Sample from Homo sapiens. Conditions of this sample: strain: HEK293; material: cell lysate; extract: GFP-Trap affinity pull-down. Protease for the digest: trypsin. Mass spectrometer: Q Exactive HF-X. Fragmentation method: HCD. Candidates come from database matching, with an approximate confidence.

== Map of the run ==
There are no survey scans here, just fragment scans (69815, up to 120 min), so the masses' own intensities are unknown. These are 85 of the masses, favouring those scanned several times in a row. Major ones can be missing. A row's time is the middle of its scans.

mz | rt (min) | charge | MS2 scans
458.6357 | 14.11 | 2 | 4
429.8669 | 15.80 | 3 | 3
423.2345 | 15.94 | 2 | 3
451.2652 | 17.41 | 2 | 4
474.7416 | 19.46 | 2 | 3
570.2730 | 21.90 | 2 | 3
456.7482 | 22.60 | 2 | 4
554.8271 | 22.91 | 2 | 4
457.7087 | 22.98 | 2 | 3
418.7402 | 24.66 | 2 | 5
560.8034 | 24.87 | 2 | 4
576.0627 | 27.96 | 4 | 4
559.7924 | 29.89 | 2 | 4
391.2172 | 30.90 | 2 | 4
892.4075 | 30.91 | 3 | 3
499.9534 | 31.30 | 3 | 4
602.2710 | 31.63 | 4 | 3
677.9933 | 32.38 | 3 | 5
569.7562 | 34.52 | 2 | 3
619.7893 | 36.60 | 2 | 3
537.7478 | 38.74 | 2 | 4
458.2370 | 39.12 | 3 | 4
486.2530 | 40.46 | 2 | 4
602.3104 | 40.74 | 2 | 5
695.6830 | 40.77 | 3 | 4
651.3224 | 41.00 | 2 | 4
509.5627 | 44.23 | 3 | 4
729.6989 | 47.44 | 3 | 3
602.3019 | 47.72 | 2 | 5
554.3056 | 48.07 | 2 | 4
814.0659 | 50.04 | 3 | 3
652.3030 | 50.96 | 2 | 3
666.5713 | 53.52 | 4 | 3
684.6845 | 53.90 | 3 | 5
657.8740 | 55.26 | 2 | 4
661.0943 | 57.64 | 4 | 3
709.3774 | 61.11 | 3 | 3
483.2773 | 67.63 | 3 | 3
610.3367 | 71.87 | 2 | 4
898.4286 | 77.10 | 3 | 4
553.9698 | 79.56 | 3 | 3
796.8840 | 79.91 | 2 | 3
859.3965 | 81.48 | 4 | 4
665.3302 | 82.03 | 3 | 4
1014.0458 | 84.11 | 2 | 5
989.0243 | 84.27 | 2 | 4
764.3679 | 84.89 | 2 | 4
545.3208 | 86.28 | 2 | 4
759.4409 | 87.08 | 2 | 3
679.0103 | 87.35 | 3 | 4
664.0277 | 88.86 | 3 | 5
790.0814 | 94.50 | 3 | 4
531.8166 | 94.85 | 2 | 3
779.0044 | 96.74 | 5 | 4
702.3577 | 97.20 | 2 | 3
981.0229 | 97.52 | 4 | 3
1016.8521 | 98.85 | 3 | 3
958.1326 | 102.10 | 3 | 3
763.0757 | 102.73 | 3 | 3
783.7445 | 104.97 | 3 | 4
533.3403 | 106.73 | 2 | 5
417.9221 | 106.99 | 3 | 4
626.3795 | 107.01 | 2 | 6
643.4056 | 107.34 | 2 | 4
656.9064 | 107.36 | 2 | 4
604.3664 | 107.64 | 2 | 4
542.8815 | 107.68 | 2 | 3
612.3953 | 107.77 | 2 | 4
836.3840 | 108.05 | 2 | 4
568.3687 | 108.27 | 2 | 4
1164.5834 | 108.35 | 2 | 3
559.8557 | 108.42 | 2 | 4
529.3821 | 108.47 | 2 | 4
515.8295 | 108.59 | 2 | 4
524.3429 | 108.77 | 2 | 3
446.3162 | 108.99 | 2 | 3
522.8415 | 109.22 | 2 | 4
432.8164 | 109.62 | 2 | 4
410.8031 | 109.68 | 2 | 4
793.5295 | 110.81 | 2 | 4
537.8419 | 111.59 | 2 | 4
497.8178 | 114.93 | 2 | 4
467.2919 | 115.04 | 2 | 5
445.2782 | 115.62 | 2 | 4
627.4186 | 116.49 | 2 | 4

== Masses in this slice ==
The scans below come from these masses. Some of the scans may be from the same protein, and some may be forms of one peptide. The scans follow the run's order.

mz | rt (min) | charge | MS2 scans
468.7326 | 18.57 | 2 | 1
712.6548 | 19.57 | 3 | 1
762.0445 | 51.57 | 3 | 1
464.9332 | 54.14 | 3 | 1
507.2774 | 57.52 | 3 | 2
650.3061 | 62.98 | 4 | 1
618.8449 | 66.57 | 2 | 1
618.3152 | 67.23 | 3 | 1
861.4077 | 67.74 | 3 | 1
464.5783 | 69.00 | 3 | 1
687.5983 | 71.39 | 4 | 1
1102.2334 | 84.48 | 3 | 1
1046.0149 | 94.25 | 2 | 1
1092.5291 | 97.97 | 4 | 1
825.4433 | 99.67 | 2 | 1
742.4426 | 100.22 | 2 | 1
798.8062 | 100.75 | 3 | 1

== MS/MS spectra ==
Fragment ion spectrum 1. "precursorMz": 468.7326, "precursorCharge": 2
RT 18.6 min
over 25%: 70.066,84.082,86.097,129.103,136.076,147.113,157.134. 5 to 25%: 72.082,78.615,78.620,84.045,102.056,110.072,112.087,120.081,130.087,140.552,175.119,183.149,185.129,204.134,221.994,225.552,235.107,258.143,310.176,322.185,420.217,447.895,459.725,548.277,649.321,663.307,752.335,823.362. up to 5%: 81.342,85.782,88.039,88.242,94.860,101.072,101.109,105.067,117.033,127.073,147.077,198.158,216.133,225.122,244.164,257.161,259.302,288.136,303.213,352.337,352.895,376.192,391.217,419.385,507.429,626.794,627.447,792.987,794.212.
Peak annotations: y1 +R (175.12), y4 +SSA (420.22), y5 +Q (548.28), y6 +T (649.32), y7 +C (752.34), y8 +A (823.36), b2 +IA (185.13), b3 +C (288.14), a2 (157.13), precursor-H2O 2+ (459.73), immonium Q-NH3 (84.05), immonium L/I (86.10), immonium Q (101.07), immonium R-NH3 (112.09)
Matches: {"IACTQSSAR": "99%"}

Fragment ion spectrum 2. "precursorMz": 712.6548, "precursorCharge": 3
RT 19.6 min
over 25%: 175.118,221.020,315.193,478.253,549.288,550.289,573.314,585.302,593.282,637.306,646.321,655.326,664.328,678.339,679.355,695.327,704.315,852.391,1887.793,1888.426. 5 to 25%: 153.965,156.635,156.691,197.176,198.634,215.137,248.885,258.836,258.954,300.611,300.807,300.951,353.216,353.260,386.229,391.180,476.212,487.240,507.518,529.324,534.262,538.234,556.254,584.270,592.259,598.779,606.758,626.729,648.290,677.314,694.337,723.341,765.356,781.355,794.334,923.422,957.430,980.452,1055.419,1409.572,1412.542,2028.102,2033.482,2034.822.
Peak annotations: y1 +R (175.12), y5 (637.31), y6 +Q (765.36), y7 +S (852.39), y8 +A (923.42), y9 +G (980.45), b7 (781.36), b7 2+ (391.18), b12 2+ (606.76), y14-H2O 2+ (704.32), b9-H2O 2+ (476.21)
Matches: {"AHRDTEATSGEGASQSNNFR with an M+1 precursor": "90%"}

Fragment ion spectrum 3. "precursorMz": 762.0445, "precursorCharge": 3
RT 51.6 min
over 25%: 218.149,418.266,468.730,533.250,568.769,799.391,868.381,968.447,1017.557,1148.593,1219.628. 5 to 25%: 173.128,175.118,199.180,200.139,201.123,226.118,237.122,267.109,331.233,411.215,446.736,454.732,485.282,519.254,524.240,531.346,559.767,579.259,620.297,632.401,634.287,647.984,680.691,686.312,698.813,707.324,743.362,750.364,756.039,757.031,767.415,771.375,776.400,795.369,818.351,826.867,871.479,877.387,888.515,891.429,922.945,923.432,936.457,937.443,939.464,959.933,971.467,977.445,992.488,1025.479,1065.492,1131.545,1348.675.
Peak annotations: y2 +AK (218.15), y3 +I (331.23), y4 +S (418.27), y5 +I (531.35), y6 +T (632.40), y8 +QQ (888.52), y9 +E (1017.56), y10 +M (1148.59), y11 +A (1219.63), y12 +E (1348.68), y13 2+ +H (743.36), y18 3+ (680.69), b6 (686.31), b7 +I (799.39), b8 +H (936.46), b8 2+ (468.73), b9 +E (1065.49), b9 2+ (533.25), b10 2+ +A (568.77), b11 2+ +M (634.29), b12 2+ +E (698.81), b14 2+ +QQ (826.87), b15 2+ +T (877.39), b17 2+ +IS (977.45), y2-H2O (200.14), y2-NH3 (201.12), y8-NH3 (871.48), b9-H2O 2+ (524.24), b10-H2O 2+ (559.77), b14-NH3 2+ (818.35), b15-H2O 2+ (868.38), b17-H2O 2+ (968.45), b18-NH3 2+ (1025.48), precursor-H2O 3+ (756.04), int HE (267.11)
Matches: {"EDDRVAIHEAMEQQTISIAK": "99%"}

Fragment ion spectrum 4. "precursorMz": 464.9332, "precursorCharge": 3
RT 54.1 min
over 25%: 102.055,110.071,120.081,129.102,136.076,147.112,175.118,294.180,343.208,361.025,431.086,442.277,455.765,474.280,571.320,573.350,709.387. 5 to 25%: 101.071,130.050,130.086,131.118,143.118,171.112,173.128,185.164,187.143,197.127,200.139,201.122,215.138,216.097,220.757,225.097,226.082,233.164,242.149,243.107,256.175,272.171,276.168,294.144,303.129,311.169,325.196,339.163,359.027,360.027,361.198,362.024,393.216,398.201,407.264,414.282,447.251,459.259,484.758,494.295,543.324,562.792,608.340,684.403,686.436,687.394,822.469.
Peak annotations: y1 +K (147.11), y2 +F (294.18), y3 +L (407.26), y4 +S (494.30), y5 +N (608.34), y6 +T (709.39), y7 +L (822.47), b2 +RV (256.18), b3 +S (343.21), b4 +V (442.28), b5 +E (571.32), b6 +L (684.40), y1-H2O (129.10), y1-NH3 (130.09), y2-H2O (276.17), b2-NH3 2+ (120.08), b3-H2O (325.20), b9-H2O 2+ (484.76), a4 (414.28), a5 (543.32), precursor-NH3 3+ (459.26), int TNS (303.13), immonium E (102.06)
Matches: {"RVSVELTNSLFK": "99%"}

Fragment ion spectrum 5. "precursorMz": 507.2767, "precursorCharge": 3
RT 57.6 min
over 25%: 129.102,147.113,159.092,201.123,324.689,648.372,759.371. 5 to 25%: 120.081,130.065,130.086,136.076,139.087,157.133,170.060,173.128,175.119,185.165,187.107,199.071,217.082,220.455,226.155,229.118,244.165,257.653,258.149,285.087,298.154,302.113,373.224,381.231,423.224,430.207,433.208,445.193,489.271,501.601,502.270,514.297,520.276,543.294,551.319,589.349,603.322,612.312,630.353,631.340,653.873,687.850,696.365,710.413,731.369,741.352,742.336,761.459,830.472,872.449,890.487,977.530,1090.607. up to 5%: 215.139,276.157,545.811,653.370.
Peak annotations: y1 +K (147.11), y2 +E (276.16), y3 +F (423.22), y4 +K (551.32), y5 +P (648.37), y5 2+ (324.69), y6 +L (761.46), y6 2+ (381.23), y7 +E (890.49), y8 +S (977.53), y8 2+ (489.27), y9 +L (1090.61), y9 2+ (545.81), y10 2+ +D (603.32), y11 2+ +W (696.37), b3 +KWD (430.21), b4 +L (543.29), b6 +SE (759.37), b7 +L (872.45), y1-H2O (129.10), y1-NH3 (130.09), y2-H2O (258.15), y5-H2O (630.35), y5-NH3 (631.34), y11-NH3 2+ (687.85), b2-NH3 (298.15), b5-H2O (612.31), b6-H2O (741.35), b6-NH3 (742.34), a6 (731.37), precursor-NH3 3+ (501.60), int LS-CO (173.13), int SE-H2O (199.07), int LS (201.12), int SE (217.08), int PK (226.16), int DL (229.12), int WD (302.11), int PKF (373.22), int DLSE (445.19), immonium F (120.08), immonium W (159.09)
Matches: {"KWDLSELPKFEK": "99%"}

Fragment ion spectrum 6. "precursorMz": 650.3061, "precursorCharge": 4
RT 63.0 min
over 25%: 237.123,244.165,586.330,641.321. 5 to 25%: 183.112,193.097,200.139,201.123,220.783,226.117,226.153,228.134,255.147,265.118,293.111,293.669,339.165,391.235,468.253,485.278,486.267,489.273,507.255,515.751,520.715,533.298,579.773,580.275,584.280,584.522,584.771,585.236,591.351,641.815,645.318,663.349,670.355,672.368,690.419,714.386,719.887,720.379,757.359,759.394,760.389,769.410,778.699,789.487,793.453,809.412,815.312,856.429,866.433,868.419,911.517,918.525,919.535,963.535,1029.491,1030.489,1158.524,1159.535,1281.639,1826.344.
Peak annotations: y6 (793.45), y8 +AV (963.54), y13 2+ (760.39), y17 3+ (645.32), y21 3+ (778.70), y21 4+ (584.28), b2 +TY (265.12), y21-H2O 2+ (1158.52), a2 (237.12)
Matches: {"TYPGVM[+15.9949]HSSCPQEMAAVKEFLEK": "50%", "TYPGVMHSSCPQEM[+15.9949]AAVKEFLEK": "10%", "another sequence or form": "40%"}
The site of the modification is ambiguous.
Likely co-fragmented peptide: ERVTPPEGYEVVTVFPK, charge 3, m/z 649.68; its peaks: y2 (244.17), y3 (391.24), b4 (486.27), y5 (591.35), y6 (690.42), y7 (789.49), b7 (809.41), b8 (866.43), y8 (918.53), b9 (1029.49)

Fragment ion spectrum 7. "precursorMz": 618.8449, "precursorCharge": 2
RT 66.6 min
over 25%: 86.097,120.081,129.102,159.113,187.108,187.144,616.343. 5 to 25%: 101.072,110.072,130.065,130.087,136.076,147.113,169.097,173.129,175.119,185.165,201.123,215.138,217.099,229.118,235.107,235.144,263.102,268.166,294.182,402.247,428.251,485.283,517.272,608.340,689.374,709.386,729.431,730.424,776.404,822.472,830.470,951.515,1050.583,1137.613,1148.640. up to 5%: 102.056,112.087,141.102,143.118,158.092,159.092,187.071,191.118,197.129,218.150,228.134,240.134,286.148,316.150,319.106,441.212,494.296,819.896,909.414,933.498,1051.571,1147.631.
Against scan 4, this peptide measures about 156.10 Da lighter. Recurring here: that scan's y1, y2, y4, y5, y6 and y7. Shifted by that mass: scan 4's b3 to 187.11 (b2 here).
Peak annotations: y1 +K (147.11), y2 +F (294.18), y4 +SL (494.30), y5 +N (608.34), y6 +T (709.39), y7 +L (822.47), y8 +E (951.52), y9 +V (1050.58), y10 +S (1137.61), b2 +VS (187.11), y1-H2O (129.10), y1-NH3 (130.09), y8-H2O (933.50), b2-H2O (169.10), b3-H2O (268.17), a2 (159.11), int SL-CO (173.13), int LT-CO (187.14), int LT-H2O (197.13), int SL (201.12), int LT (215.14), int VE (229.12), int SVE (316.15), immonium L/I (86.10), immonium E (102.06), immonium F (120.08)
Matches: {"VSVELTNSLFK": "99%"}

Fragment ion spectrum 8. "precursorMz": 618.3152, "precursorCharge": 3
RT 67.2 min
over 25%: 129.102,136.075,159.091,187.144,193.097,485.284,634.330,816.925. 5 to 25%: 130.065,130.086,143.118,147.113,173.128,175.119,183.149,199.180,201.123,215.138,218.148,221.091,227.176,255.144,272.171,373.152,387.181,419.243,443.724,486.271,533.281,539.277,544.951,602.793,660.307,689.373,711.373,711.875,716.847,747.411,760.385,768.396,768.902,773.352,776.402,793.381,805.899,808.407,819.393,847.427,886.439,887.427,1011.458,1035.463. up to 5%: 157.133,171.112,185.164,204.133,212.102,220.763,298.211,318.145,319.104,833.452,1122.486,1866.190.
Peak annotations: y1 +R (175.12), y2 +P (272.17), y3 +F (419.24), y4 +N (533.28), y5 +T (634.33), y6 +L (747.41), y11 2+ (711.37), y12 2+ +N (768.40), y13 2+ +P (816.93), y13 3+ (544.95), b2 +GY (221.09), b3 +P (318.15), y2-NH3 (255.14), y8-H2O 2+ (486.27), y13-NH3 2+ (808.41), a2 (193.10), int LT-CO (187.14), int LL-CO (199.18), int PN (212.10), int LT (215.14), int LL (227.18), int PNERFE (773.35), immonium Y (136.08), y11 2+ iso1 (711.88), y12 2+ iso1 (768.90)
Matches: {"GYPNERFELLTNFPR": "99%"}

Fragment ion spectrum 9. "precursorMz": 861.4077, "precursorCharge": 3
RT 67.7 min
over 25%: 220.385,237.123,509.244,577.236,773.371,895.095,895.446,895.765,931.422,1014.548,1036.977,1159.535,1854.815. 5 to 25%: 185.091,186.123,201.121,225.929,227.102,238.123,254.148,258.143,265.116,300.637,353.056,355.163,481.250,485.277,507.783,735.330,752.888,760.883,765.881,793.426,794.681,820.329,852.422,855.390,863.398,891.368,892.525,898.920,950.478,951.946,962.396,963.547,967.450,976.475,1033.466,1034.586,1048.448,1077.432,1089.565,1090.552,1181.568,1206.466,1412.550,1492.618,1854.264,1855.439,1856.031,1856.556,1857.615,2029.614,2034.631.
Peak annotations: y6 (793.43), y7 +V (892.53), y8 +A (963.55), y9 +A (1034.59), y16 2+ (898.92), y17 2+ +H (967.45), y21 2+ (1159.54), b2 +TY (265.12), y2-H2O (258.14), a2 (237.12), precursor-H2O 3+ (855.39)
Matches: {"TYPGVMHSSCPQEMAAVKEFLEK": "90%"}

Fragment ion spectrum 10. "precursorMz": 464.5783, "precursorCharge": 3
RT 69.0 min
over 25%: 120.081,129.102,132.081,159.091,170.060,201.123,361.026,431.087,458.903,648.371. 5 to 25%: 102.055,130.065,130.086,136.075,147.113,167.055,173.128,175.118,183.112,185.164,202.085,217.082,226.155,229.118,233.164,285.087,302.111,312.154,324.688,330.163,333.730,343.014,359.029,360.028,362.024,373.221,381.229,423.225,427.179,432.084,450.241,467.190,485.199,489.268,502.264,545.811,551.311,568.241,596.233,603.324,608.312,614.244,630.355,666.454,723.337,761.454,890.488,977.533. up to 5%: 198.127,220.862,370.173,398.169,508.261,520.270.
Compared with scan 5, this peptide measures about 128.10 Da lighter. The peaks in common include that scan's y5 2+, y6, y6 2+, y7, y8, y8 2+, y9 2+ and y10 2+. Moved by the same mass: scan 5's b3 to 302.11 (b2 here).
Peak annotations: y1 +K (147.11), y3 +FE (423.23), y4 +K (551.31), y5 +P (648.37), y5 2+ (324.69), y6 +L (761.45), y6 2+ (381.23), y7 +E (890.49), y8 +S (977.53), y8 2+ (489.27), y9 2+ +L (545.81), y10 2+ +D (603.32), b2 +WD (302.11), y1-H2O (129.10), y1-NH3 (130.09), y5-H2O (630.36), precursor-NH3 3+ (458.90), int LSE-H2O (312.15), int LSE (330.16), int PKF (373.22), int PKFE (502.26), immonium E (102.06), immonium F (120.08), immonium W (159.09)
Matches: {"WDLSELPKFEK": "99%"}

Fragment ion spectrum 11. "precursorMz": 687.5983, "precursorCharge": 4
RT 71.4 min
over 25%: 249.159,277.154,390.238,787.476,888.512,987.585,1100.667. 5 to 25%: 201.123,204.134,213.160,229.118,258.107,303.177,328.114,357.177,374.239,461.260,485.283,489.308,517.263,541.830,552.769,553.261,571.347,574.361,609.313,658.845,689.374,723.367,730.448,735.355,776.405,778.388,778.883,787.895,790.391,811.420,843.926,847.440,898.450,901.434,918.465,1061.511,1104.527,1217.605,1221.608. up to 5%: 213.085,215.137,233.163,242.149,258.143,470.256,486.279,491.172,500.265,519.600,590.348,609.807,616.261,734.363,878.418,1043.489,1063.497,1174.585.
Peak annotations: y7 (790.39), y8 +Q (918.47), y9 +W (1104.53), y9 2+ (552.77), y10 +I (1217.61), y10 2+ (609.31), y11 2+ +V (658.85), y12 2+ +E (723.37), y14 2+ +IQ (843.93), b5 (571.35), b8 +PDD (898.45), b9 +Y (1061.51), b10 +I (1174.59), y2-H2O (258.14), y8-NH3 (901.43), y13-H2O 2+ (778.39), y13-NH3 2+ (778.88), b9-H2O (1043.49)
Matches: {"VKTELPDDYIQEVIWQGEAKEEK": "90%"}

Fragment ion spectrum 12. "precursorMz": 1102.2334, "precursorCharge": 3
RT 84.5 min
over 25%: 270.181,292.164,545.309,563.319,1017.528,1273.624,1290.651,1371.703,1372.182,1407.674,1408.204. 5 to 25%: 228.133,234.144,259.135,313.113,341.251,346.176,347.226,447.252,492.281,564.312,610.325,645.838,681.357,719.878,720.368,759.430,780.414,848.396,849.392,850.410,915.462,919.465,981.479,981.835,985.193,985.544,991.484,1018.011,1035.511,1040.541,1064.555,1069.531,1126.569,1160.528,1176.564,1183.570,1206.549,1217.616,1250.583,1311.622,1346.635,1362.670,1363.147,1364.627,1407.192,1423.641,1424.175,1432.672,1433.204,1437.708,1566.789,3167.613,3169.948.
Peak annotations: y2 +SK (234.14), y3 +L (347.23), y23 2+ (1273.62), y25 2+ +PV (1371.70), y26 2+ +A (1407.19), b4 (492.28), b5 +A (563.32), b7 +PV (759.43), y25-H2O 2+ (1362.67), b3-H2O (346.18), b5-H2O (545.31), b11-NH3 (1126.57), b19-H2O 2+ (1035.51)
Matches: {"VTYKAPVPTGEVYFADSFDRGTLSGWILSK": "60%", "another sequence or form": "40%"}

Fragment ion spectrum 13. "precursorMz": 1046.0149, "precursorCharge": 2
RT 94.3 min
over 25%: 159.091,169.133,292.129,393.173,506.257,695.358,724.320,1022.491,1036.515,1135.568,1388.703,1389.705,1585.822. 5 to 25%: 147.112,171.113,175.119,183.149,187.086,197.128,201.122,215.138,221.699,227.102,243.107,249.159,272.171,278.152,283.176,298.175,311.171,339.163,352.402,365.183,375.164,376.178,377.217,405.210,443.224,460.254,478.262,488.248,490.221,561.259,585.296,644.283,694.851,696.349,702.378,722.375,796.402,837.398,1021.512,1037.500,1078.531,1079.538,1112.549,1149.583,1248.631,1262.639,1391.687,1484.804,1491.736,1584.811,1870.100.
Peak annotations: y1 +K (147.11), y3 +ND (376.18), y4 +N (490.22), y5 +A (561.26), y6 +Y (724.32), y7 +I (837.40), y9 +GQ (1022.49), y10 +L (1135.57), y11 +I (1248.63), y13 +GW (1491.74), b2 +GL (171.11), b15-NH3 (1584.81), precursor-NH3 2+ (1037.50), immonium W (159.09)
Matches: {"GLWGGEGWILGQIYANNDK": "99%"}
Likely co-fragmented peptide: AGYITPVPGGVGPMTVAMLMK, charge 2, m/z 1045.55; its peaks: y2 (278.15), b3 (292.13), b4 (405.21), b5 (506.26), b7 (702.38), y9 (1021.51), y10 (1078.53), y14 (1388.70)

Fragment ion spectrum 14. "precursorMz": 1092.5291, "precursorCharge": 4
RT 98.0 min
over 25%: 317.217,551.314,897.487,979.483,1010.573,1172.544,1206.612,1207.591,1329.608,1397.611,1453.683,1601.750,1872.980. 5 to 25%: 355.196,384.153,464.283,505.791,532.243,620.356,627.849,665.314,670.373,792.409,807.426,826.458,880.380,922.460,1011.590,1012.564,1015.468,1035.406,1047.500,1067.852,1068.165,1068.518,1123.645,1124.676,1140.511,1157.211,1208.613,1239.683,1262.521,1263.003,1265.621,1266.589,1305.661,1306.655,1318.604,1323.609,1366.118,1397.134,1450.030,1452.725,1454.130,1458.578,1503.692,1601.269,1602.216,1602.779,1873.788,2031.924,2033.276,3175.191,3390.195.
Peak annotations: y4 (532.24), y11 (1329.61), y11 2+ (665.31), y19 2+ (1172.54), y21 2+ +GM (1266.59), y22 2+ +N (1323.61), y23 2+ +F (1397.13), y24 2+ +L (1453.68), y27 2+ +PVV (1601.27), y27 3+ (1067.85), b3 +GYY (384.15), b8-H2O (880.38), b26-H2O 2+ (1452.73)
Matches: {"GYYEQTGVGPLPVVLFNGMPFEREQLDPDELETITM[+15.9949]HK with an M+1 precursor": "60%", "another sequence or form": "40%"}

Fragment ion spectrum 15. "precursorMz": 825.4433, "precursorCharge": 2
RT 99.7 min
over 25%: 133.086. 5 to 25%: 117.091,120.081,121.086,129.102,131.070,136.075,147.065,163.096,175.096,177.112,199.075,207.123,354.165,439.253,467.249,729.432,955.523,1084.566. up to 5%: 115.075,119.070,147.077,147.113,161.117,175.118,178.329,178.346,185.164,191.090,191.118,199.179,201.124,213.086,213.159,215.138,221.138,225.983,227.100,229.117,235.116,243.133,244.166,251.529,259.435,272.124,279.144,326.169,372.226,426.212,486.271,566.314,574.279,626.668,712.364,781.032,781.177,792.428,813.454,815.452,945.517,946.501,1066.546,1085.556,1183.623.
Peak annotations: y1 +K (147.11), y2 +P (244.17), y4 +GA (372.23), y7 +PLF (729.43), y9 +PE (955.52), y10 +E (1084.57), b3 +[-17.0265]-QEI (354.17), b4 +L (467.25), b5 +V (566.31), y1-H2O (129.10), y10-H2O (1066.55), a2 (213.09), a3 (326.17), a4 (439.25), int PLFGA (486.27), immonium F (120.08)
Matches: {"[-17.0265]-QEILVEPEPLFGAPK": "99%"}

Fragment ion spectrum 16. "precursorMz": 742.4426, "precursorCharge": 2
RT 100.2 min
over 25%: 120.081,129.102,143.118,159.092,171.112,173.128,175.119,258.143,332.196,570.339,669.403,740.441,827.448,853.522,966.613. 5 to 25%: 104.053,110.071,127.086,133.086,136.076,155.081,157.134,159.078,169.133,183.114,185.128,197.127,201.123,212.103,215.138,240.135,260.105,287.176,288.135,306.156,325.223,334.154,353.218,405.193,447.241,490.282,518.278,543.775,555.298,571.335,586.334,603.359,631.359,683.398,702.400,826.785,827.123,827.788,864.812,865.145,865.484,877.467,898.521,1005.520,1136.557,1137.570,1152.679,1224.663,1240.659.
Peak annotations: y1 +R (175.12), y6 (570.34), y7 +V (669.40), y8 +A (740.44), y9 +L (853.52), y10 +L (966.61), y11 +W (1152.68), b2 +LA (185.13), b3 +F (332.20), b4 +W (518.28), b5 +L (631.36), a2 (157.13), a4 (490.28), int AV-CO (143.12), int VP-CO (169.13), int AV (171.11), int VP (197.13), int FW (334.15), int AFW (405.19), int FWL (447.24), immonium F (120.08), immonium W (159.09)
Matches: {"LAFWLLAVPAVGAR": "99%"}

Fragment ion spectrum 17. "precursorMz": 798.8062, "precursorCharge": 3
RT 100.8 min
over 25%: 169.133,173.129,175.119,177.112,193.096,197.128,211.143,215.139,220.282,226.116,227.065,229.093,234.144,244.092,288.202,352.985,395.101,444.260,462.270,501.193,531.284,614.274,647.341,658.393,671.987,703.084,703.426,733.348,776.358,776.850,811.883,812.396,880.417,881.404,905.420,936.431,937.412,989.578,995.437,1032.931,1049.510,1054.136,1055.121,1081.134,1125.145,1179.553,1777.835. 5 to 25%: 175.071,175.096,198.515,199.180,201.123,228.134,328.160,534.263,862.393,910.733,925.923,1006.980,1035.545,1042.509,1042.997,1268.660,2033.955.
Peak annotations: y2 +SK (234.14), y19 2+ (1054.14), y19 3+ (703.08), b2 +SS (175.07), b20 2+ (1081.13), y4-NH3 2+ (201.12)
Matches: {"SSIPITVRQLEAIVRIAEALSK": "50%", "another sequence or form": "50%"}

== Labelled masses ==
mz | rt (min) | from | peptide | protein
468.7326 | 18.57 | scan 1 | IACTQSSAR | CHUK
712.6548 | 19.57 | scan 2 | AHRDTEATSGEGASQSNNFR with an M+1 precursor | ZNF618
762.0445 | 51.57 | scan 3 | EDDRVAIHEAMEQQTISIAK | MCM5
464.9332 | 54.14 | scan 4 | RVSVELTNSLFK | JUP
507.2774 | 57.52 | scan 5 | KWDLSELPKFEK | DDX17
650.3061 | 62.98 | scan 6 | TYPGVM[+15.9949]HSSCPQEMAAVKEFLEK (uncertain) | LYPLA2, if the peptide is right
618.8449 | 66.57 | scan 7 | VSVELTNSLFK | JUP
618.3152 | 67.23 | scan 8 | GYPNERFELLTNFPR | UBXN7
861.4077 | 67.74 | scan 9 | TYPGVMHSSCPQEMAAVKEFLEK | LYPLA2
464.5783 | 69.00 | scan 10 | WDLSELPKFEK | DDX17
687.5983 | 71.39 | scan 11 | VKTELPDDYIQEVIWQGEAKEEK | ZNF618
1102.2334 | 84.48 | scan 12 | VTYKAPVPTGEVYFADSFDRGTLSGWILSK (uncertain) | CANX, if the peptide is right
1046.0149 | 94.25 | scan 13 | GLWGGEGWILGQIYANNDK | MRPL28
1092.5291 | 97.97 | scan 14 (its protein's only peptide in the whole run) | GYYEQTGVGPLPVVLFNGMPFEREQLDPDELETITM[+15.9949]HK with an M+1 precursor (uncertain) | UGGT1, if the peptide is right (rests on one peptide)
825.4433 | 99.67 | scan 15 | [-17.0265]-QEILVEPEPLFGAPK | UBXN7
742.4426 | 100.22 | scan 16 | LAFWLLAVPAVGAR | ZNF618
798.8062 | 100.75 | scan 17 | SSIPITVRQLEAIVRIAEALSK (only a guess) | MCM5, if the peptide is right

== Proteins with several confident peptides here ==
- Scans 2, 11 and 16: 3 peptides of Zinc finger protein 618 (ZNF618, Q5T7W0). These scans cover residues 62-84, 168-187 and 906-919 of its 954 residues.
- Scans 4 and 7: 2 peptides of Junction plakoglobin (JUP, P14923). These scans cover residues 663-674 of its 745 residues.
- Scans 5 and 10: 2 peptides of Probable ATP-dependent RNA helicase DDX17 (DDX17, Q92841). These scans cover residues 121-132 of its 729 residues.
- Scans 8 and 15: 2 peptides of UBX domain-containing protein 7 (UBXN7, O94888). These scans cover residues 85-99 and 446-460 of its 489 residues.